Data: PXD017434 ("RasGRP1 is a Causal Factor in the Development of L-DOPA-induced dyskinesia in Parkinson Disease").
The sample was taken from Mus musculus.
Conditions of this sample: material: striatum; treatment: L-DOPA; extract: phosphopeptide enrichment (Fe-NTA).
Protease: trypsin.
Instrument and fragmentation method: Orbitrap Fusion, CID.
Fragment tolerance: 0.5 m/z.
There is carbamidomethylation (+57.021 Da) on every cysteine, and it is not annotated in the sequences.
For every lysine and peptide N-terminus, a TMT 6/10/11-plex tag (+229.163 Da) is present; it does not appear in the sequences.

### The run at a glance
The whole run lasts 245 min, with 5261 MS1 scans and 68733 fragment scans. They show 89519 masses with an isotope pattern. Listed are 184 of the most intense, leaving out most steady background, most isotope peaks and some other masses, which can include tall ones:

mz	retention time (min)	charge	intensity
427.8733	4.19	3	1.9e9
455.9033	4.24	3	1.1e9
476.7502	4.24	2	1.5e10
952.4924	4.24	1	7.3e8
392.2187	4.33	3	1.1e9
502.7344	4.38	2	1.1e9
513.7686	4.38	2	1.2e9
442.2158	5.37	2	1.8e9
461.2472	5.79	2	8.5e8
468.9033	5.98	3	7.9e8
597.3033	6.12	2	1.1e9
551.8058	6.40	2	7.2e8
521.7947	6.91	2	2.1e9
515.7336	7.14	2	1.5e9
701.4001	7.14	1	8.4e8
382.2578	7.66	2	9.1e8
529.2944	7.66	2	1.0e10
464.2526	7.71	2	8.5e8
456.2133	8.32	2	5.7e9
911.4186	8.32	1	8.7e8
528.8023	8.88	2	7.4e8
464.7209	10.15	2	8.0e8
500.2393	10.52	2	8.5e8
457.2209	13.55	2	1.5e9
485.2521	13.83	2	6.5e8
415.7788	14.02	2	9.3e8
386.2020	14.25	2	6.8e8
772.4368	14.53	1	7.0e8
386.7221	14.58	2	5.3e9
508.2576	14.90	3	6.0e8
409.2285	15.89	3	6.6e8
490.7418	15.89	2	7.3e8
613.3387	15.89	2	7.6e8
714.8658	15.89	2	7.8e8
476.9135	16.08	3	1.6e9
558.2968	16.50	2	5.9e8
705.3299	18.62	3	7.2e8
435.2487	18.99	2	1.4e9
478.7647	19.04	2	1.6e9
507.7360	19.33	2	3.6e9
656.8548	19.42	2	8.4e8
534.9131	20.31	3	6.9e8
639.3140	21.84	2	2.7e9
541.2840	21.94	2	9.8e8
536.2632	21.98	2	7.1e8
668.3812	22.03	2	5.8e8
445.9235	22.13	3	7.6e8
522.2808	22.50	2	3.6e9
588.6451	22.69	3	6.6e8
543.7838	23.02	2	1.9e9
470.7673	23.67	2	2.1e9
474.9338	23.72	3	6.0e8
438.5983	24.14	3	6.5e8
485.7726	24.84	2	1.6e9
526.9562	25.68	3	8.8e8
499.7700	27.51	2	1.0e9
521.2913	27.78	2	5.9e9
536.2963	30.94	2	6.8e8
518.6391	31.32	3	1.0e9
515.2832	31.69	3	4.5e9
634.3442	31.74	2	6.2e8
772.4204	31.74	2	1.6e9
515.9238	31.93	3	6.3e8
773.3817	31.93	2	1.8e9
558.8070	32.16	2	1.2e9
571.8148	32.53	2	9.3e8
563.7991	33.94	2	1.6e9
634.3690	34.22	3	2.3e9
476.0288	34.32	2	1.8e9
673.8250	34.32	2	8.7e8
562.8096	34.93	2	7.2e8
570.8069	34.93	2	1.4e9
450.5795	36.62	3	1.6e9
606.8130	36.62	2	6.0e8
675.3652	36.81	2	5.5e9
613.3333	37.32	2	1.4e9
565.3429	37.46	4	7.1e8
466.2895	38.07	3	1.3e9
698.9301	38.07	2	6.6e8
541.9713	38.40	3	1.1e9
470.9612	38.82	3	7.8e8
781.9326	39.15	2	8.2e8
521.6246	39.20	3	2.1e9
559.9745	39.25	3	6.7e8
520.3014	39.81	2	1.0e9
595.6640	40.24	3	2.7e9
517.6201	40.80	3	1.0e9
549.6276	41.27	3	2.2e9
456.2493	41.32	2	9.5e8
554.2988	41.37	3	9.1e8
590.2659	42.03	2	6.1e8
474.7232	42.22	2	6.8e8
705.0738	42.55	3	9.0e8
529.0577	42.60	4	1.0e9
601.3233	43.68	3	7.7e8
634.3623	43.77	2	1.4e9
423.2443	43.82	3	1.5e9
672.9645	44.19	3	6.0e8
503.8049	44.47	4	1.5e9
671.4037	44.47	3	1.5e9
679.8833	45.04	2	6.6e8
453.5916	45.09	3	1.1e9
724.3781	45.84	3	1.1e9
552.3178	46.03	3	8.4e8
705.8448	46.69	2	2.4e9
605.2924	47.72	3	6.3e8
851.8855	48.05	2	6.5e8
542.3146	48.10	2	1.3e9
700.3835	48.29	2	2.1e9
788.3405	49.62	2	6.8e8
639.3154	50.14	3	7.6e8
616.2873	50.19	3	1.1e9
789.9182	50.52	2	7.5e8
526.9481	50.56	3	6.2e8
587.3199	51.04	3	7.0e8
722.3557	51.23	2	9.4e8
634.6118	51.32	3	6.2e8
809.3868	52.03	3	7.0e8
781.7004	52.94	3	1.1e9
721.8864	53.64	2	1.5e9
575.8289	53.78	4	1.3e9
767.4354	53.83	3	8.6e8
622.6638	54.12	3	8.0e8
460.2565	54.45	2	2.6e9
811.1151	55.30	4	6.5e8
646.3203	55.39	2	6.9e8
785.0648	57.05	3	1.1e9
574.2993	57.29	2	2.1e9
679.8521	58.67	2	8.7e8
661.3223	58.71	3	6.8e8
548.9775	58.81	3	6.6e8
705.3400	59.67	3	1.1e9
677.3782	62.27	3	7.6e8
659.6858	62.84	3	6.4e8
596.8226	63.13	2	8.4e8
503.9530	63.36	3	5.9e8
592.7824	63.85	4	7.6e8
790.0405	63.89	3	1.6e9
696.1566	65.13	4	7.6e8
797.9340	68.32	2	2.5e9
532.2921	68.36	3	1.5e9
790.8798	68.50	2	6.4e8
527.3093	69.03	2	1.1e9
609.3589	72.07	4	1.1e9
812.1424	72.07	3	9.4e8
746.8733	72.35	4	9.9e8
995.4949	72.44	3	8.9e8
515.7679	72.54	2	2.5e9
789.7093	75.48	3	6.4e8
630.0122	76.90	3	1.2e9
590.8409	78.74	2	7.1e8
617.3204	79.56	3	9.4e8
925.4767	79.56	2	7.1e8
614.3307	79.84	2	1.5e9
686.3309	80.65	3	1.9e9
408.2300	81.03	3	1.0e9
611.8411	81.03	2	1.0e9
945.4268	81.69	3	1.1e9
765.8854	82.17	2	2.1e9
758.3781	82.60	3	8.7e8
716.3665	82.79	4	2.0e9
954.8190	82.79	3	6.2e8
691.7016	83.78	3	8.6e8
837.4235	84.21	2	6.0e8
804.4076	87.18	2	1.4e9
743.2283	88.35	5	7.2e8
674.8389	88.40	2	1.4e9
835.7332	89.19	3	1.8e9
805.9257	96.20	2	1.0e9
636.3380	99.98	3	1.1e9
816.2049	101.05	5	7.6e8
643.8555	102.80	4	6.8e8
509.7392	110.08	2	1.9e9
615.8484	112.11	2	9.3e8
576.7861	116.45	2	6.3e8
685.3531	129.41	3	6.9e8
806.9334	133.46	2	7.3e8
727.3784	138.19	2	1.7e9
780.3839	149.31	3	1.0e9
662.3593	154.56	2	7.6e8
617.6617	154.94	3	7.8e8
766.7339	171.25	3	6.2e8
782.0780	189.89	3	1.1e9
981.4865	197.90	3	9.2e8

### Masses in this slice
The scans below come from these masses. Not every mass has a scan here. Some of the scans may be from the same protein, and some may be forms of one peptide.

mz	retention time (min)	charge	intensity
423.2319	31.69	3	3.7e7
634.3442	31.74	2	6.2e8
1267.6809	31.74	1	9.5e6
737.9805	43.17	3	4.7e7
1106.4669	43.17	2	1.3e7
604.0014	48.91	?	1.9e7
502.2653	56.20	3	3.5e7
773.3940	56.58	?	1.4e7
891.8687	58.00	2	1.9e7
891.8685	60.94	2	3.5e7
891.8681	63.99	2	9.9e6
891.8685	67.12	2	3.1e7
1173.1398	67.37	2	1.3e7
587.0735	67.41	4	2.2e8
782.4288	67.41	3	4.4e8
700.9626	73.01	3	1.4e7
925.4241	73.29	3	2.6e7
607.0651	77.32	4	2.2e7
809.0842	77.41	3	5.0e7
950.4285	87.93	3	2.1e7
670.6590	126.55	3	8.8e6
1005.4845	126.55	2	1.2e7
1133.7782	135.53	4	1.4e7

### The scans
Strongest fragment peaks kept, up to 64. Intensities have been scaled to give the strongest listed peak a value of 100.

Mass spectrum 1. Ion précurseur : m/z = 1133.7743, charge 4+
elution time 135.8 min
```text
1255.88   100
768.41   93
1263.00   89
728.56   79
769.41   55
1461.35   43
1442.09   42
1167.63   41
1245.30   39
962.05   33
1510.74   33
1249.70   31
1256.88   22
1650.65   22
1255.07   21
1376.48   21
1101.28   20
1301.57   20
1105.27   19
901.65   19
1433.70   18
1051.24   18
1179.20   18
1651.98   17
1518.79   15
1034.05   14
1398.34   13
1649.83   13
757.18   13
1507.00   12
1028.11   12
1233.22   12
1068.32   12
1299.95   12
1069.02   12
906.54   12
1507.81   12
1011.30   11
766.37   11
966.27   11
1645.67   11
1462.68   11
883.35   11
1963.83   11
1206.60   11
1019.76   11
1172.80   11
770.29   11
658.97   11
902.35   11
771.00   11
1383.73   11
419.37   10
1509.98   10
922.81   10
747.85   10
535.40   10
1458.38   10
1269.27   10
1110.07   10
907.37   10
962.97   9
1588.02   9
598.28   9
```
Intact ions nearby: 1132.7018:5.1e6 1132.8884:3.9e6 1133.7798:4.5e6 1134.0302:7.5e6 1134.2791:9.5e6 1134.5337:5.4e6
Ion assignments: y(3)+ (419.37) | y(6)+ (728.56) | y(14)++ (757.18) | y(25)++ (1442.09) | b(5)+ (768.41) | b(14)+ (1649.83) | b(23)++ (1376.48) | y(8)-NH3+ (883.35) | b(25)-H3PO4++ (1461.35) | b(26)-H3PO4++ or b(25)++ (1509.98) | b(5)+ isotope (769.41)
Sequence: ESPPQPPADDGAEEPGSETSDAKST(+79.97)PTAEDVTAPLVDER isolated at M+1
Reliability: speculative
Competing matches: ESPPQPPADDGAEEPGSETSDAKSTPTAEDVT(+79.97)APLVDER isolated at M+1 (speculative); ESPPQPPADDGAEEPGSETSDAKS(+79.97)TPTAEDVTAPLVDER isolated at M+1 (speculative)

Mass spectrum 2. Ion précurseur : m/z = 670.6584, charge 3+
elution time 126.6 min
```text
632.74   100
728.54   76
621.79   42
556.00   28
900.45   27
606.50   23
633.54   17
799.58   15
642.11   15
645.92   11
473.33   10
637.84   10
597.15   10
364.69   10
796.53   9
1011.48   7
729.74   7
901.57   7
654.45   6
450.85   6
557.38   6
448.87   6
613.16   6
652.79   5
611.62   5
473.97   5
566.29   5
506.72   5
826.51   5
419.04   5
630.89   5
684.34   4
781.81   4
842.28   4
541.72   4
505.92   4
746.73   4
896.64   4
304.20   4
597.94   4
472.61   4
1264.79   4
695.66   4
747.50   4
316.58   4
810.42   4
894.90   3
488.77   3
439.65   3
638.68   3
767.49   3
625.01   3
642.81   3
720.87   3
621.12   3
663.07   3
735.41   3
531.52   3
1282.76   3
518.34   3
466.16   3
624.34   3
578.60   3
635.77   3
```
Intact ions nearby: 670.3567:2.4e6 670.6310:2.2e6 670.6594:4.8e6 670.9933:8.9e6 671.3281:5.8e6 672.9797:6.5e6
Ion assignments: y(2)+ (304.20) | y(4)+ (518.34) | y(6)+ (728.54) | y(6)++ (364.69) | y(7)+ (799.58) | y(8)+ (900.45) | y(8)++ (450.85) | b(5)+ (767.49) | b(6)+ (896.64) | b(7)+ (1011.48) | b(8)++ (556.00) | b(9)++ (606.50) | b(10)+ (1282.76) | b(10)++ (642.11) | b(13)++ (796.53) | b(9)-H3PO4++ (557.38) | b(9)-H2O++ (597.15) | b(10)-H2O++ (632.74) | y(8)+ isotope (901.57)
Sequence: ST(+79.97)PTAEDVTAPLVDER
Reliability: fair
Competing matches: S(+79.97)TPTAEDVTAPLVDER (speculative)

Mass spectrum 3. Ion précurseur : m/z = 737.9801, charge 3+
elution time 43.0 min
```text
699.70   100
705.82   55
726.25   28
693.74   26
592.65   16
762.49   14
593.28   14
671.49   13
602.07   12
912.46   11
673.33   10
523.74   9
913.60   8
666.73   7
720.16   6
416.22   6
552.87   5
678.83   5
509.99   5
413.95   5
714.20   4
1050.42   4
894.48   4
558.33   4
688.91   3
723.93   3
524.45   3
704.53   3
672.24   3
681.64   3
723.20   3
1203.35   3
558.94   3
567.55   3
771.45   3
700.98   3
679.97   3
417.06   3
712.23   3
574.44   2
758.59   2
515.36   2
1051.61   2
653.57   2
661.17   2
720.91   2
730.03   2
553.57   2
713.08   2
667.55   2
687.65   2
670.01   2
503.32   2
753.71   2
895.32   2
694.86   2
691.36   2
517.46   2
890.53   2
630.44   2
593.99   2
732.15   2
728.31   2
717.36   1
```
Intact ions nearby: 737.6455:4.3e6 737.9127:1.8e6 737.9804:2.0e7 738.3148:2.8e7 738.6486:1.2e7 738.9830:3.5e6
Ion assignments: y(4)+ (416.22) | y(6)+ (574.44) | y(7)+ (671.49) | y(10)+ (912.46) | b(7)++ (523.74) | b(10)++ (699.70) | b(9)-H3PO4++ (602.07) | b(11)-H3PO4++ (678.83) | b(12)-H2O++ (762.49) | parent-H3PO4+++ (705.82) | y(10)+ isotope (913.60)
Sequence: SGERSGY(+79.97)SS(+79.97)PGSPGTPGSR
Reliability: speculative
Competing matches: SGERS(+79.97)GYSS(+79.97)PGSPGTPGSR (speculative); SGERS(+79.97)GYS(+79.97)SPGSPGTPGSR (speculative); SGERSGY(+79.97)S(+79.97)SPGSPGTPGSR (speculative)

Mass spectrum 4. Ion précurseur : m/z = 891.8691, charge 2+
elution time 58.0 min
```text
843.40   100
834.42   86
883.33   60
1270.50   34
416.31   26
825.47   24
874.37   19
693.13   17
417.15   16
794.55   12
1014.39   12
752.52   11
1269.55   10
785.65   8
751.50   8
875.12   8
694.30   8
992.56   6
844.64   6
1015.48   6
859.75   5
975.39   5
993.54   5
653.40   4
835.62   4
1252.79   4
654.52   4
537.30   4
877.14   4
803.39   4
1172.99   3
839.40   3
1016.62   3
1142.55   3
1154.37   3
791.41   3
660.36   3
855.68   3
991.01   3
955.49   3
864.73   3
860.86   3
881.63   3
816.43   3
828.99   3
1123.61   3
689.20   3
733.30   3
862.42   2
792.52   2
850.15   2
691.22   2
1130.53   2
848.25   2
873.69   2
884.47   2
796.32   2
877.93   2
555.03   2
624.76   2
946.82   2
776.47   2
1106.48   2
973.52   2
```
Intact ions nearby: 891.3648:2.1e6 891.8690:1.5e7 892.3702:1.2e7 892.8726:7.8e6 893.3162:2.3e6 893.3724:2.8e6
Ion assignments: y(4)+ (416.31) | y(7)+ (751.50) | y(10)+ (992.56) | b(3)+ (537.30) | b(5)+ (791.41) | y(7)-H3PO4+ (653.40) | y(11)-NH3+ (1142.55) | b(8)-H2O+ (1014.39) | b(11)-H3PO4+ (1269.55) | parent-H2O++ (883.33) | y(10)+ isotope (993.54) | b(8)-H2O+ isotope (1015.48)
Sequence: SGYSS(+79.97)PGSPGT(+79.97)PGSR
Reliability: fair
Competing matches: SGYSS(+79.97)PGS(+79.97)PGTPGSR (speculative); SGYS(+79.97)SPGSPGT(+79.97)PGSR (speculative)

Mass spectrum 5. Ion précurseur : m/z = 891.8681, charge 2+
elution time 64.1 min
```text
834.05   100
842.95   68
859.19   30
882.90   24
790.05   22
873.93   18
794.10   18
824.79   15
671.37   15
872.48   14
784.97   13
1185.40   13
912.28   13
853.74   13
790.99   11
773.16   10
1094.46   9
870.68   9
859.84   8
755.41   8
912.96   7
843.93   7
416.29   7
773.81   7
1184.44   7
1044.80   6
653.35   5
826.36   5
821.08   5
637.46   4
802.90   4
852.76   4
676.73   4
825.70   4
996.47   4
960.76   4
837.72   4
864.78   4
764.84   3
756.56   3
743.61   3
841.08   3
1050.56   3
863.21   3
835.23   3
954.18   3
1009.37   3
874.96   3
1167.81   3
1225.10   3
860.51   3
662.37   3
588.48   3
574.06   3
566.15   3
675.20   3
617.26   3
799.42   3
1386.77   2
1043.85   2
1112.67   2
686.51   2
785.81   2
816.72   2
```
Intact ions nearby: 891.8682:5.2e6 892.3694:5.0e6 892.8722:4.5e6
Ion assignments: y(4)+ (416.29) | y(7)+ (671.37) | y(10)+ (912.28) | b(3)+ (617.26) | y(7)-H2O+ (653.35) | b(5)-H3PO4+ (773.16) | b(8)-H2O+ (1094.46) | parent-H3PO4++ (842.95) | parent-H2O++ (882.90)
Sequence: S(+79.97)GYSS(+79.97)PGSPGTPGSR
Reliability: speculative
Competing matches: SGY(+79.97)SS(+79.97)PGSPGTPGSR (speculative); S(+79.97)GYS(+79.97)SPGSPGTPGSR (speculative); SGY(+79.97)S(+79.97)SPGSPGTPGSR (speculative)

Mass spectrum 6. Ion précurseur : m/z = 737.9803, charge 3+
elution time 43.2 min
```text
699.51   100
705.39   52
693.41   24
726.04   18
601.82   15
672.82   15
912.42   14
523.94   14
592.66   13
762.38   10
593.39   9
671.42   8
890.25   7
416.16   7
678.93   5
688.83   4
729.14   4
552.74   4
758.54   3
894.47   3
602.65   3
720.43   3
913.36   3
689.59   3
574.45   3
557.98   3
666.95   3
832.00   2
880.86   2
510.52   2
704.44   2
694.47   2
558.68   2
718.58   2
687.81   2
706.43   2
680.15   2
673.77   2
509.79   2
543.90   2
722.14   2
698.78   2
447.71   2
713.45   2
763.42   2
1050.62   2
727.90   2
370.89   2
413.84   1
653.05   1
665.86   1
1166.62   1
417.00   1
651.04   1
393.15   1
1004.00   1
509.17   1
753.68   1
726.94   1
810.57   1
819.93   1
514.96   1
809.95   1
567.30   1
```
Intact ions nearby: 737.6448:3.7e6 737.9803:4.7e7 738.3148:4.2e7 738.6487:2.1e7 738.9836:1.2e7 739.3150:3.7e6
Ion assignments: y(4)+ (416.16) | y(6)+ (574.45) | y(7)+ (671.42) | y(8)+ (758.54) | y(10)+ (912.42) | b(7)++ (523.94) | b(10)++ (699.51) | y(10)-H2O+ (894.47) | b(9)-H3PO4++ (601.82) | b(11)-H3PO4++ (678.93) | b(12)-H2O++ (762.38) | parent-H3PO4+++ (705.39) | y(4)+ isotope (417.00) | y(10)+ isotope (913.36)
Sequence: S(+79.97)GERSGYSS(+79.97)PGSPGTPGSR
Reliability: tentative
Competing matches: SGERS(+79.97)GYSS(+79.97)PGSPGTPGSR (tentative); SGERSGY(+79.97)SS(+79.97)PGSPGTPGSR (speculative)

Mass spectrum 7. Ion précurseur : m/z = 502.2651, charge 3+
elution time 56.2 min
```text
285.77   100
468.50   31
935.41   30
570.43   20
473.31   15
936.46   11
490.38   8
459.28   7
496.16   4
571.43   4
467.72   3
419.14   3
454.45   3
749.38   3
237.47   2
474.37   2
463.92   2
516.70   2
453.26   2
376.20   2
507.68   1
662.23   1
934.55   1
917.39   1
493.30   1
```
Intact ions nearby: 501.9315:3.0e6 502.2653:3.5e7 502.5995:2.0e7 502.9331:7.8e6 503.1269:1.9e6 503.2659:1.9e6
Ion assignments: y(2)+ (473.31) | y(3)+ (570.43) | y(3)++ (285.77) | b(5)+ (749.38) | b(7)+ (935.41) | b(7)++ (468.50) | b(7)-H3PO4++ (419.14) | b(7)-H2O++ (459.28) | b(8)-H3PO4+ (934.55) | b(8)-H3PO4++ (467.72) | y(2)+ isotope (474.37) | y(3)+ isotope (571.43) | b(7)+ isotope (936.46)
Sequence: T(+79.97)PPGSGEPPK
Reliability: good
Competing matches: TPPGS(+79.97)GEPPK (speculative)

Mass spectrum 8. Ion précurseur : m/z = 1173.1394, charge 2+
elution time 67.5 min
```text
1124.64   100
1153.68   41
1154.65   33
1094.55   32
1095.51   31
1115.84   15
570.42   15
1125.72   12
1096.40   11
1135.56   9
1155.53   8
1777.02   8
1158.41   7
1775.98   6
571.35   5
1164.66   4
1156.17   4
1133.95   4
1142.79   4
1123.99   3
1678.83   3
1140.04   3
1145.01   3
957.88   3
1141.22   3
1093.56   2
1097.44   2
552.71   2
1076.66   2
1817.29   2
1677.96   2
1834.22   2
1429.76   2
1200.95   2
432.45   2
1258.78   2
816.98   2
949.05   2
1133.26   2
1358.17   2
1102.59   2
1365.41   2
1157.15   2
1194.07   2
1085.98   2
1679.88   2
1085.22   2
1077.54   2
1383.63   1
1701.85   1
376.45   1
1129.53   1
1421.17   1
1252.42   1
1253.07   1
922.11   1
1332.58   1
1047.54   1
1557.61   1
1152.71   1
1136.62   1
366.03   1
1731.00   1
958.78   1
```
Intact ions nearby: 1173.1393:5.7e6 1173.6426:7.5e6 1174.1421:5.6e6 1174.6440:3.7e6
Ion assignments: y(3)+ (570.42) | y(9)+ (1094.55) | y(14)++ (957.88) | b(13)+ (1775.98) | y(9)-H2O+ (1076.66) | b(7)-H3PO4+ (1153.68) | b(13)-H3PO4+ (1677.96) | parent-H3PO4++ (1124.64) | y(3)+ isotope (571.35) | b(7)-H3PO4+ isotope (1154.65) | b(13)+ isotope (1777.02)
Sequence: TTPSPKT(+79.97)PPGSGEPPK
Reliability: tentative
Competing matches: TTPSPKTPPGS(+79.97)GEPPK (speculative); TTPS(+79.97)PKTPPGSGEPPK (speculative)

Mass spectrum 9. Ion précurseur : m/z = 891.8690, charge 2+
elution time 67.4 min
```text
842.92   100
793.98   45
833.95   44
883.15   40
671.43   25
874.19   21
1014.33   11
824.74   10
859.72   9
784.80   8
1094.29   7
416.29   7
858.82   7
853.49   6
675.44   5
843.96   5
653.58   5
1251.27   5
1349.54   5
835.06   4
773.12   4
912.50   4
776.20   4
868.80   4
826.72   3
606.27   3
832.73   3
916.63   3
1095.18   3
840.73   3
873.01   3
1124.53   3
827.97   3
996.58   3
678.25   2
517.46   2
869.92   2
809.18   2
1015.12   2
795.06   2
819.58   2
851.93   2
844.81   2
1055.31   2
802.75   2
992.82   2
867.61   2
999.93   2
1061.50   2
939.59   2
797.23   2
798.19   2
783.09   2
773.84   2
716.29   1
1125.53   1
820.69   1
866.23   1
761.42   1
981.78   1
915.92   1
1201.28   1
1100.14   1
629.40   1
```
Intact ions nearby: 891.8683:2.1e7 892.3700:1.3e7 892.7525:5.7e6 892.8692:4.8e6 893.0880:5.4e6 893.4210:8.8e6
Ion assignments: y(4)+ (416.29) | y(5)+ (517.46) | y(7)+ (671.43) | y(10)+ (912.50) | b(4)-H3PO4+ (606.27) | b(5)-H2O+ (853.49) | b(8)-H3PO4+ (1014.33) | b(8)-H2O+ (1094.29) | b(11)-H2O+ (1349.54) | parent-H3PO4++ (842.92) | parent-H2O++ (883.15) | b(8)-H2O+ isotope (1095.18)
Sequence: SGYS(+79.97)S(+79.97)PGSPGTPGSR
Reliability: tentative
Competing matches: S(+79.97)GYSS(+79.97)PGSPGTPGSR (speculative); SGYSS(+79.97)PGS(+79.97)PGTPGSR (speculative)

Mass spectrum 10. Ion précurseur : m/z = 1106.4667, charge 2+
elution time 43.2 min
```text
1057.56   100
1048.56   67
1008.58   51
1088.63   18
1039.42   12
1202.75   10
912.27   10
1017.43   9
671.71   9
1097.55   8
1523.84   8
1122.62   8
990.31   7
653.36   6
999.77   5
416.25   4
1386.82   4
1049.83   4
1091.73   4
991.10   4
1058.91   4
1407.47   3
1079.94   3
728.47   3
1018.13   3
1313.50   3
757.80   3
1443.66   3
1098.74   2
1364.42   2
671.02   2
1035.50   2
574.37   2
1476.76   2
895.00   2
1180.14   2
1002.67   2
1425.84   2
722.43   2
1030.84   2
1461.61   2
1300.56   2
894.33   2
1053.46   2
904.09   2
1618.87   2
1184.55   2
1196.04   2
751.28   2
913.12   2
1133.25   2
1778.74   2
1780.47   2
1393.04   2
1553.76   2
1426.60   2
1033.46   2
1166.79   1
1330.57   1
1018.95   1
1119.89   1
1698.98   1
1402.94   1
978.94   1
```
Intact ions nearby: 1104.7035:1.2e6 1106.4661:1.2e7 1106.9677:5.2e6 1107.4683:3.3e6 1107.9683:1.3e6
Ion assignments: y(4)+ (416.25) | y(6)+ (574.37) | y(7)+ (671.71) | y(14)+ (1386.82) | b(9)+ (1300.56) | b(8)-H3PO4+ (1035.50) | b(9)-H3PO4+ (1202.75) | b(12)-H3PO4+ (1443.66) | b(12)-H2O+ (1523.84) | b(12)-H3PO4++ (722.43) | b(15)-H3PO4+ (1698.98) | parent-H3PO4++ (1057.56) | parent-H2O++ (1097.55)
Sequence: SGERS(+79.97)GYSS(+79.97)PGSPGTPGSR
Reliability: tentative
Competing matches: S(+79.97)GERSGYSS(+79.97)PGSPGTPGSR (speculative); SGERS(+79.97)GYSSPGS(+79.97)PGTPGSR (speculative); SGERS(+79.97)GYSSPGSPGT(+79.97)PGSR (speculative)

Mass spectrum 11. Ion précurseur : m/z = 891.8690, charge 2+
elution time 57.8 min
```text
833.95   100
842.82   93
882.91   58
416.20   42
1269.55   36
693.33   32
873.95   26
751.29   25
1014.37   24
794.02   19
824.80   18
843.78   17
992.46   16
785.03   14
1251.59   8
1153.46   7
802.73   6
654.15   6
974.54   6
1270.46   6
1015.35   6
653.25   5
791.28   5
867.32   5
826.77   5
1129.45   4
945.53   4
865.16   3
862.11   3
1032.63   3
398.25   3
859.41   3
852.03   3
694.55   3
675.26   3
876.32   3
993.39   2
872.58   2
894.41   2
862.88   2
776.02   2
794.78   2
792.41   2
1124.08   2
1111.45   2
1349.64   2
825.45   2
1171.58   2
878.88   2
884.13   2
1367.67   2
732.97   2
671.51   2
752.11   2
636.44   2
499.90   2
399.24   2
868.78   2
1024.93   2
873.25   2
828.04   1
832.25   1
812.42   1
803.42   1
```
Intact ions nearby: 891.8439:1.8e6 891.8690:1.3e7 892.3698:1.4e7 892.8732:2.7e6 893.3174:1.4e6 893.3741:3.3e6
Ion assignments: y(4)+ (416.20) | y(6)+ (654.15) | y(7)+ (751.29) | y(10)+ (992.46) | b(5)+ (791.28) | b(9)+ (1129.45) | y(4)-H2O+ (398.25) | y(7)-H3PO4+ (653.25) | y(10)-H3PO4+ (894.41) | b(5)-H3PO4+ (693.33) | b(8)-H2O+ (1014.37) | b(9)-H2O+ (1111.45) | b(11)-H3PO4+ (1269.55) | parent-H3PO4++ (842.82) | parent-H2O++ (882.91) | y(7)+ isotope (752.11) | b(5)+ isotope (792.41) | y(10)+ isotope (993.39) | b(8)-H2O+ isotope (1015.35) | b(11)-H3PO4+ isotope (1270.46)
Sequence: SGYSS(+79.97)PGSPGT(+79.97)PGSR
Reliability: tentative
Competing matches: SGYS(+79.97)SPGSPGT(+79.97)PGSR (speculative); SGY(+79.97)SSPGSPGT(+79.97)PGSR (speculative); SGYSS(+79.97)PGS(+79.97)PGTPGSR (speculative)

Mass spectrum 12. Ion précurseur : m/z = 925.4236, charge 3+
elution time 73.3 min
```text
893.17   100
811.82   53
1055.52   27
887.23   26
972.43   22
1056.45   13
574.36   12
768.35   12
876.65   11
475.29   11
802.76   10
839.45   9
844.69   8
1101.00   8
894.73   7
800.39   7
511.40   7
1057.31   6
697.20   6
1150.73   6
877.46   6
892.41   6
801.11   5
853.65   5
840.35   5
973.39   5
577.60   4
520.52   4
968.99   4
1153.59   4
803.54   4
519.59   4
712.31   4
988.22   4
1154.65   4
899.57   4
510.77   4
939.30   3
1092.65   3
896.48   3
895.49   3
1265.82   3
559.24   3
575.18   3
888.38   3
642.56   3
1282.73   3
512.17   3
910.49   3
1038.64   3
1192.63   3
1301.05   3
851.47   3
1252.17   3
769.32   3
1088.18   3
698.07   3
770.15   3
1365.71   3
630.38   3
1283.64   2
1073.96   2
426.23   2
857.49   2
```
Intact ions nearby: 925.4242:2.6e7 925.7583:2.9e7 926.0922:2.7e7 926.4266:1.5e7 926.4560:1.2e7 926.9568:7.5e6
Ion assignments: y(4)+ (475.29) | y(5)+ (574.36) | y(7)+ (768.35) | y(8)+ (839.45) | y(10)+ (1038.64) | y(12)+ (1282.73) | b(3)+ (559.24) | b(4)+ (630.38) | b(6)+ (800.39) | b(7)+ (857.49) | b(8)+ (972.43) | y(9)-H2O+ (892.41) | b(9)-H3PO4+ (1055.52) | y(15)++ or b(13)++ (811.82) | parent-H3PO4+++ (893.17) | y(5)+ isotope (575.18) | y(7)+ isotope (769.32) | y(8)+ isotope (840.35) | b(8)+ isotope (973.39) | b(9)-H3PO4+ isotope (1056.45) | y(12)+ isotope (1283.64)
Sequence: AEEAGIGDT(+79.97)PNQEDQAAGHVTQAR
Reliability: firm
Competing matches: none

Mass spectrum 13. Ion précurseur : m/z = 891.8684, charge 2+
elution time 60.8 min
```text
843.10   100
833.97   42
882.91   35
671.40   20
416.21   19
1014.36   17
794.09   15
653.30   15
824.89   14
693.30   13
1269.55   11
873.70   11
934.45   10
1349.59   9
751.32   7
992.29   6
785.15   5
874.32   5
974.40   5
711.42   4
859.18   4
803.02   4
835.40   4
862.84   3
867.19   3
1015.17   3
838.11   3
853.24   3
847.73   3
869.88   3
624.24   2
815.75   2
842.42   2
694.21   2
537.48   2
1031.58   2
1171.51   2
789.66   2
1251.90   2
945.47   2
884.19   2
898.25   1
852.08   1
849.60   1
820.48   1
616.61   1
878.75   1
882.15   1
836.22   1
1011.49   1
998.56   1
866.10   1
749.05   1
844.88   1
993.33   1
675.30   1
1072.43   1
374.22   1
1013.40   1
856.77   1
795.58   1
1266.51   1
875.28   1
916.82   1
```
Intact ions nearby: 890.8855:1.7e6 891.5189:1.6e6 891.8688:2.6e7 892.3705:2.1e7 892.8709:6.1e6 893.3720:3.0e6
Ion assignments: y(4)+ (416.21) | y(7)+ (751.32) | b(3)+ (537.48) | b(4)+ (624.24) | b(5)+ (711.42) | y(7)-H3PO4+ (653.30) | y(10)-H3PO4+ (974.40) | b(5)-H2O+ (693.30) | b(8)-H3PO4+ (934.45) | b(8)-H2O+ (1014.36) | b(9)-H3PO4+ (1031.58) | b(11)-H3PO4+ (1269.55) | b(11)-H2O+ (1349.59) | parent-H3PO4++ (843.10) | parent-H2O++ (882.91) | b(5)-H2O+ isotope (694.21) | b(8)-H2O+ isotope (1015.17)
Sequence: SGYSSPGS(+79.97)PGT(+79.97)PGSR
Reliability: tentative
Competing matches: SGYSS(+79.97)PGSPGT(+79.97)PGSR (speculative); SGYSS(+79.97)PGS(+79.97)PGTPGSR (speculative)

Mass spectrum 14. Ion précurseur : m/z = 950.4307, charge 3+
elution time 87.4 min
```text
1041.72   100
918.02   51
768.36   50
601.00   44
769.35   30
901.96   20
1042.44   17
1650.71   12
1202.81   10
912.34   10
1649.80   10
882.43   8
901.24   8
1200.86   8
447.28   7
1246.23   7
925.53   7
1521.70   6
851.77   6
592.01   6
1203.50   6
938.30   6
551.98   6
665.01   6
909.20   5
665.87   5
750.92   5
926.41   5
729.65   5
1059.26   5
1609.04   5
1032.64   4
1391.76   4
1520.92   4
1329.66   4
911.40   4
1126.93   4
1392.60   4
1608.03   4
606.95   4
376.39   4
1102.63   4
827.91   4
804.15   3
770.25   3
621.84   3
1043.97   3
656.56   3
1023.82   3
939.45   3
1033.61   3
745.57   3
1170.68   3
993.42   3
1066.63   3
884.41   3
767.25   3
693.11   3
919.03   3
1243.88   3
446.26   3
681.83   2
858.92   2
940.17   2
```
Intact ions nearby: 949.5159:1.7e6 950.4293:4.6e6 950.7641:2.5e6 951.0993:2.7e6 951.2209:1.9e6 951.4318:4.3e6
Ion assignments: y(1)+ (376.39) | y(2)+ (447.28) | y(9)++ (601.00) | y(10)+ (1329.66) | y(18)++ (1041.72) | y(21)++ (1202.81) | y(22)++ (1246.23) | b(2)+ (446.26) | b(5)+ (768.36) | b(12)+ (1391.76) | b(14)+ (1649.80) | y(9)-H3PO4+ (1102.63) | y(9)-H3PO4++ (551.98) | parent-H3PO4+++ (918.02) | b(5)+ isotope (769.35) | b(12)+ isotope (1392.60) | b(14)+ isotope (1650.71)
Sequence: ESPPQPPADDGAEEPGSETS(+79.97)DAK
Reliability: tentative
Competing matches: ESPPQPPADDGAEEPGS(+79.97)ETSDAK (tentative); ESPPQPPADDGAEEPGSET(+79.97)SDAK (speculative)

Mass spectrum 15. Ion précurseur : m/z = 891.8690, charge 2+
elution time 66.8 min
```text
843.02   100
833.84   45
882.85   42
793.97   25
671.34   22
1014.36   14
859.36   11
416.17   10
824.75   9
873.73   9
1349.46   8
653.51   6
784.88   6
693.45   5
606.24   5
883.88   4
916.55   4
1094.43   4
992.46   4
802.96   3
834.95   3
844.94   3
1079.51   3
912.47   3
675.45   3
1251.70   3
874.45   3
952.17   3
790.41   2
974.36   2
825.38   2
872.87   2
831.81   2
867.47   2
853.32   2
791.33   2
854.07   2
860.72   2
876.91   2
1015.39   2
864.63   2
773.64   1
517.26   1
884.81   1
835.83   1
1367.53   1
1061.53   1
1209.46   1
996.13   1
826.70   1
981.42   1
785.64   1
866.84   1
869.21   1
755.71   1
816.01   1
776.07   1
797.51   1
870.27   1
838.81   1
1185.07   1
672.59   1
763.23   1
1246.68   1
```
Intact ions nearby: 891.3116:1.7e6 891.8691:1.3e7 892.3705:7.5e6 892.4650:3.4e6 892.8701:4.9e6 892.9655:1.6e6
Ion assignments: y(4)+ (416.17) | y(7)+ (671.34) | y(10)+ (992.46) | y(11)+ (1079.51) | y(7)-H2O+ (653.51) | y(10)-H2O+ (974.36) | b(4)-H3PO4+ (606.24) | b(5)-H3PO4+ (693.45) | b(6)-H3PO4+ (790.41) | b(8)-H3PO4+ (1014.36) | b(8)-H2O+ (1094.43) | b(11)-H2O+ (1349.46) | parent-H3PO4++ (843.02) | parent-H2O++ (882.85) | b(8)-H3PO4+ isotope (1015.39)
Sequence: SGYS(+79.97)SPGS(+79.97)PGTPGSR
Reliability: fair
Competing matches: SGYSS(+79.97)PGS(+79.97)PGTPGSR (speculative)

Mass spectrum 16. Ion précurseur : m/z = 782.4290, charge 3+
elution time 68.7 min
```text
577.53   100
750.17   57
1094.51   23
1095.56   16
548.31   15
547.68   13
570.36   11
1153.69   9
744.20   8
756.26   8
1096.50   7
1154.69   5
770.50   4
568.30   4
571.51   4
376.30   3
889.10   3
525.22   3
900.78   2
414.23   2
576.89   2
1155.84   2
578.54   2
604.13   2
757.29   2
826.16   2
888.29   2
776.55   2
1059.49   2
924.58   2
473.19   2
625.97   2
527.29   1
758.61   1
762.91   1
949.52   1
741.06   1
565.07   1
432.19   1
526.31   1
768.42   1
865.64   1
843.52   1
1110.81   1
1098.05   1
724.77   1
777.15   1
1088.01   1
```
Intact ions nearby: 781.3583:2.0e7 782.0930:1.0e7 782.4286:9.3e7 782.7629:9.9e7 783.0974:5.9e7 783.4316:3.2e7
Ion assignments: y(1)+ (376.30) | y(3)+ (570.36) | y(5)+ (756.26) | y(9)+ (1094.51) | y(9)++ (547.68) | b(2)-H2O+ (414.23) | b(7)-H3PO4+ (1153.69) | b(7)-H3PO4++ or y(12)+++ (577.53) | parent-H3PO4+++ (750.17) | y(3)+ isotope (571.51) | y(5)+ isotope (757.29) | y(9)+ isotope (1095.56) | b(7)-H3PO4+ isotope (1154.69)
Sequence: TTPSPKT(+79.97)PPGSGEPPK
Reliability: tentative
Competing matches: TTPS(+79.97)PKTPPGSGEPPK (tentative); TT(+79.97)PSPKTPPGSGEPPK (speculative)

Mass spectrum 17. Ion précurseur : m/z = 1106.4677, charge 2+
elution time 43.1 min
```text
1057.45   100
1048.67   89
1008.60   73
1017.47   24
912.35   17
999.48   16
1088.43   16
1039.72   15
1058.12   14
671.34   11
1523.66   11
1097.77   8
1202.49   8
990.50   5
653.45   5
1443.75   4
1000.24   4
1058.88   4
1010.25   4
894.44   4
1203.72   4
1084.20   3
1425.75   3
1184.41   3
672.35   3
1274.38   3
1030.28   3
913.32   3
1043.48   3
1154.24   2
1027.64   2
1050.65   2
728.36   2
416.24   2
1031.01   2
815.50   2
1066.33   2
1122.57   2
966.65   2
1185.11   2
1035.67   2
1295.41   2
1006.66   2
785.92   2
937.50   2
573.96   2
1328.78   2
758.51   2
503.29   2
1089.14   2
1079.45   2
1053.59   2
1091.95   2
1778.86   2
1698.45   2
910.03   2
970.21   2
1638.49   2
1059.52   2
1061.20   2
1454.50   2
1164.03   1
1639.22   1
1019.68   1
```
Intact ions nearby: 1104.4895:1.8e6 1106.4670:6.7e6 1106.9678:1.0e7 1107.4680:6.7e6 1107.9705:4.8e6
Ion assignments: y(4)+ (416.24) | y(7)+ (671.34) | y(9)+ (815.50) | y(10)+ (912.35) | b(7)+ (966.65) | y(7)-H2O+ (653.45) | y(10)-H2O+ (894.44) | b(8)-H3PO4+ (1035.67) | b(9)-H3PO4+ (1202.49) | b(12)-H3PO4+ (1443.75) | b(12)-H2O+ (1523.66) | parent-H3PO4++ (1057.45) | parent-H2O++ (1097.77) | y(7)+ isotope (672.35) | y(10)+ isotope (913.32)
Sequence: SGERSGYS(+79.97)S(+79.97)PGSPGTPGSR
Reliability: tentative
Competing matches: SGERS(+79.97)GYSS(+79.97)PGSPGTPGSR (speculative); S(+79.97)GERSGYSS(+79.97)PGSPGTPGSR (speculative)

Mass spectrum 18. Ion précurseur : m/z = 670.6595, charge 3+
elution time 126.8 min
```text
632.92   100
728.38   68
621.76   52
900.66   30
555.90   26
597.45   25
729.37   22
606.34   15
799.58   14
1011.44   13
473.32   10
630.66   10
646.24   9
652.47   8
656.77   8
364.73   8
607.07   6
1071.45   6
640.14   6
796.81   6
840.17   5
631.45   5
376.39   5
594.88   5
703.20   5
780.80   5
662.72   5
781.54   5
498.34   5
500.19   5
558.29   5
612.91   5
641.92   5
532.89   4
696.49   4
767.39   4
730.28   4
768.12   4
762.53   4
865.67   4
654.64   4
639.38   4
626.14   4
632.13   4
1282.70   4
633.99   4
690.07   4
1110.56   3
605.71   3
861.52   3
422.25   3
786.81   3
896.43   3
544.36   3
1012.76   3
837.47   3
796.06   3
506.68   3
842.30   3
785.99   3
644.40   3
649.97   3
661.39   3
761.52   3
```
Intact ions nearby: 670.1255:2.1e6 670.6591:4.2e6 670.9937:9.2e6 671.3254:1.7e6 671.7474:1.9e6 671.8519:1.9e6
Ion assignments: y(6)+ (728.38) | y(7)+ (799.58) | y(8)+ (900.66) | b(2)+ (498.34) | b(4)+ (696.49) | b(5)+ (767.39) | b(6)+ (896.43) | b(7)+ (1011.44) | b(8)+ (1110.56) | b(8)++ (555.90) | b(9)++ (606.34) | b(10)+ (1282.70) | y(7)-H2O+ (781.54) | b(9)-H2O++ (597.45) | b(10)-H2O++ (632.92) | y(6)+ isotope (729.37)
Sequence: ST(+79.97)PTAEDVTAPLVDER
Reliability: fair
Competing matches: S(+79.97)TPTAEDVTAPLVDER (speculative); STPT(+79.97)AEDVTAPLVDER (speculative)

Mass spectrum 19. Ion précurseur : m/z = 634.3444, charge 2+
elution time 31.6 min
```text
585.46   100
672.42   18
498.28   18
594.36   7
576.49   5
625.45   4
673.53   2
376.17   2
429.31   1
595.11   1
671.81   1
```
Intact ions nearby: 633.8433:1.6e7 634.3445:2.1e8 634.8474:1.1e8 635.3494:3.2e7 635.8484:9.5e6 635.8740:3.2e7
Ion assignments: y(1)+ (376.17) | y(4)+ (672.42) | b(3)+ (429.31) | b(4)-H3PO4+ (498.28) | parent-H3PO4++ (585.46) | parent-H2O++ (625.45) | y(4)+ isotope (673.53)
Sequence: GAAS(+79.97)PAQK
Reliability: firm
Competing matches: none

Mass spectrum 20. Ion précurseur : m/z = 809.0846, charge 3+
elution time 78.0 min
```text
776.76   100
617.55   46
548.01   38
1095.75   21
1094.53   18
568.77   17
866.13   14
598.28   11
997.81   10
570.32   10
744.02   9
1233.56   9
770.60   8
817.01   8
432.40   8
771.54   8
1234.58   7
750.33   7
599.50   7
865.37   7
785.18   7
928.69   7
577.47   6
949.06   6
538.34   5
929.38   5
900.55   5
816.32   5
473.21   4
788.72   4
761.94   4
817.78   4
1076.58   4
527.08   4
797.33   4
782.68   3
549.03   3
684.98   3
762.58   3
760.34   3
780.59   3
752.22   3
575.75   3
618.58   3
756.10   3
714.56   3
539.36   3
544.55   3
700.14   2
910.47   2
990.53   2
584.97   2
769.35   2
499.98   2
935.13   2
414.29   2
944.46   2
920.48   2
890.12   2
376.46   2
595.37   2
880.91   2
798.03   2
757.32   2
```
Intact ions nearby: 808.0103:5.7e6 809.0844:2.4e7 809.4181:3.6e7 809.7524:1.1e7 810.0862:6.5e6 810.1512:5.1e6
Ion assignments: y(3)+ (570.32) | y(7)+ (900.55) | y(9)+ (1094.53) | y(9)++ (548.01) | y(14)++ (997.81) | b(2)+ (432.40) | b(2)-H2O+ (414.29) | b(4)-H3PO4+ (598.28) | b(6)-H3PO4++ (527.08) | b(7)-H3PO4+ (1233.56) | b(7)-H3PO4++ (617.55) | b(9)-H3PO4++ (714.56) | parent-H3PO4+++ (776.76) | b(7)-H3PO4+ isotope (1234.58)
Sequence: TTPS(+79.97)PKT(+79.97)PPGSGEPPK
Reliability: good
Competing matches: TT(+79.97)PSPKT(+79.97)PPGSGEPPK (speculative)

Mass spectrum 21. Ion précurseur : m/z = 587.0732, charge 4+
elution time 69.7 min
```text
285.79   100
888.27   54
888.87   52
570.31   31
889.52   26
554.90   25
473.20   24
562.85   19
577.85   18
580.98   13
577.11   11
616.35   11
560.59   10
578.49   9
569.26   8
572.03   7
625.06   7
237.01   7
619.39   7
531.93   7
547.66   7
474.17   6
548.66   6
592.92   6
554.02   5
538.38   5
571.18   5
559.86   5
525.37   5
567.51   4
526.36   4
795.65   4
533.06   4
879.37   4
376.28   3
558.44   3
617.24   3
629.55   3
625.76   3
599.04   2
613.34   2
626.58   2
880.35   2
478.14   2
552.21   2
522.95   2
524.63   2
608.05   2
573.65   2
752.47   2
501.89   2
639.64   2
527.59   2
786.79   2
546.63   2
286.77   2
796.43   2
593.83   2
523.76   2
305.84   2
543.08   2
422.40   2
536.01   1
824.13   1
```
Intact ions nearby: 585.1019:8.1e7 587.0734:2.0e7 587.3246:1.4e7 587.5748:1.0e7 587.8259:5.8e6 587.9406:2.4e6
Compared with scan 7, this peptide measures about 840.49 Da heavier. Shared peaks include scan 7's y(2)+, y(3)+ and y(3)++. Moved by the same mass, divided by the ion's charge: scan 7's b(7)++ to 888.87 (b(13)++ here).
Ion assignments: y(1)+ (376.28) | y(2)+ (473.20) | y(3)+ (570.31) | y(3)++ (285.79) | b(4)+ (616.35) | b(13)++ (888.87) | b(8)-H3PO4++ (625.76) | b(7)-H3PO4++ or y(12)+++ (577.11) | parent-H3PO4++++ (562.85) | y(2)+ isotope (474.17) | y(3)+ isotope (571.18) | b(4)+ isotope (617.24)
Sequence: TTPSPKT(+79.97)PPGSGEPPK
Reliability: fair
Competing matches: TTPS(+79.97)PKTPPGSGEPPK (speculative); TT(+79.97)PSPKTPPGSGEPPK (speculative)

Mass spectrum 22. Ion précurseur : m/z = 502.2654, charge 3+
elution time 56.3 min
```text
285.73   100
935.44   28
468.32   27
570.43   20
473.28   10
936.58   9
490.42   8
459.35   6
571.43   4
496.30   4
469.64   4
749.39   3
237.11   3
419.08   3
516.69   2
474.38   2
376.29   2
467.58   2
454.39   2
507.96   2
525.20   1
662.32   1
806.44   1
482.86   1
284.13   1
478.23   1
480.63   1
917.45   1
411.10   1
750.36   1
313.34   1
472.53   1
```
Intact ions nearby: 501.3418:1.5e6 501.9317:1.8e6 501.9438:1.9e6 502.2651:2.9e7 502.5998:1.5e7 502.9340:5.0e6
The same precursor as scan 7 and at about the same time. Recurring here: that scan's b(5)+, b(7)+, b(7)++, y(2)+, y(3)+ and y(3)++.
Ion assignments: y(2)+ (473.28) | y(2)++ (237.11) | y(3)+ (570.43) | y(3)++ (285.73) | b(5)+ (749.39) | b(7)+ (935.44) | b(7)++ (468.32) | y(8)-H2O++ (490.42) | b(7)-H3PO4++ (419.08) | b(7)-H2O++ (459.35) | parent-H3PO4+++ (469.64) | parent-H2O+++ (496.30) | y(2)+ isotope (474.38) | y(3)+ isotope (571.43) | b(5)+ isotope (750.36) | b(7)+ isotope (936.58)
Sequence: T(+79.97)PPGSGEPPK
Reliability: good
Competing matches: none

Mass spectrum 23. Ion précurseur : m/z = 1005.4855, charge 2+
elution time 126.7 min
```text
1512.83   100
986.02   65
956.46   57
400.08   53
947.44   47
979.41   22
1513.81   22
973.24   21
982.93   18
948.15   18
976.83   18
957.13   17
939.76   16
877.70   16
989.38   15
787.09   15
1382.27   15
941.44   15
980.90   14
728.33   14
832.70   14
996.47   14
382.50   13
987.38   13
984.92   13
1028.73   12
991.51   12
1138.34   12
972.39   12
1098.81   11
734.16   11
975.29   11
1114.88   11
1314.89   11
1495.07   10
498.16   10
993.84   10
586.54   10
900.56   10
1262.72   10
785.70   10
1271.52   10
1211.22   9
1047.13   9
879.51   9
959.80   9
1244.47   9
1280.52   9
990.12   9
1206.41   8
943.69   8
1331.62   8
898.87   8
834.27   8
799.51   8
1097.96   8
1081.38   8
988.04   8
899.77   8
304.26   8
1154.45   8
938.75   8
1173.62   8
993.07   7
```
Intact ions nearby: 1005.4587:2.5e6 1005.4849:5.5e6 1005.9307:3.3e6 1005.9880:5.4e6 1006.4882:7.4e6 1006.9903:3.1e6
Ion assignments: y(2)+ (304.26) | y(6)+ (728.33) | y(7)+ (799.51) | y(8)+ (900.56) | y(12)+ (1314.89) | y(14)+ (1512.83) | b(2)+ (498.16) | b(2)-H3PO4+ (400.08) | parent-H3PO4++ (956.46) | parent-H2O++ (996.47) | y(14)+ isotope (1513.81)
Sequence: ST(+79.97)PTAEDVTAPLVDER
Reliability: tentative
Competing matches: S(+79.97)TPTAEDVTAPLVDER (speculative)

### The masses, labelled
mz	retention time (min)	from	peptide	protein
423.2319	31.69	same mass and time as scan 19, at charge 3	GAAS(+79.97)PAQK	Mapt
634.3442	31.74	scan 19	GAAS(+79.97)PAQK	Mapt
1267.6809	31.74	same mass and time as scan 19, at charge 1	GAAS(+79.97)PAQK	Mapt
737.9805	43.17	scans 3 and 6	S(+79.97)GERSGYSS(+79.97)PGSPGTPGSR (site uncertain)	Mapt
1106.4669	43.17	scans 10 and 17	SGERSGYS(+79.97)S(+79.97)PGSPGTPGSR (site uncertain)	Mapt
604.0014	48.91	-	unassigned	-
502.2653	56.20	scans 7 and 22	T(+79.97)PPGSGEPPK	Mapt
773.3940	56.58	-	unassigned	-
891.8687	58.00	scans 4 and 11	SGYSS(+79.97)PGSPGT(+79.97)PGSR (site uncertain)	Mapt
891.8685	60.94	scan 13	SGYSSPGS(+79.97)PGT(+79.97)PGSR (site uncertain)	Mapt
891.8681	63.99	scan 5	S(+79.97)GYSS(+79.97)PGSPGTPGSR (only a guess)	Mapt, if the peptide is right
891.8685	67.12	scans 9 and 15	SGYS(+79.97)SPGS(+79.97)PGTPGSR (site uncertain)	Mapt
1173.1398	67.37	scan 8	TTPSPKT(+79.97)PPGSGEPPK (site uncertain)	Mapt
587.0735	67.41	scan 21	TTPSPKT(+79.97)PPGSGEPPK (site uncertain)	Mapt
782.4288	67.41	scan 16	TTPSPKT(+79.97)PPGSGEPPK (site uncertain)	Mapt
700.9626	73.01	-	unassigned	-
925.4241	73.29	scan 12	AEEAGIGDT(+79.97)PNQEDQAAGHVTQAR	a variant or close relative of Mapt
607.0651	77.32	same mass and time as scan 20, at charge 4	TTPS(+79.97)PKT(+79.97)PPGSGEPPK (site uncertain)	Mapt
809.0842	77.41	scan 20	TTPS(+79.97)PKT(+79.97)PPGSGEPPK (site uncertain)	Mapt
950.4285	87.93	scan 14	ESPPQPPADDGAEEPGSETS(+79.97)DAK (site uncertain)	Mapt
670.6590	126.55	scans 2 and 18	ST(+79.97)PTAEDVTAPLVDER (site uncertain)	Mapt
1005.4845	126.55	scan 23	ST(+79.97)PTAEDVTAPLVDER (site uncertain)	Mapt
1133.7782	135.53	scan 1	ESPPQPPADDGAEEPGSETSDAKST(+79.97)PTAEDVTAPLVDER isolated at M+1 (only a guess)	Mapt, if the peptide is right

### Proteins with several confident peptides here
- Scans 2, 4, 6, 7, 8, 11, 12, 13, 14, 15, 16, 17, 18, 19, 20, 21, 22 and 23: 8 peptides of Microtubule-associated protein tau (Mapt, P10637) or of its close relatives. Scans 1, 3, 5, 9 and 10 may belong here too.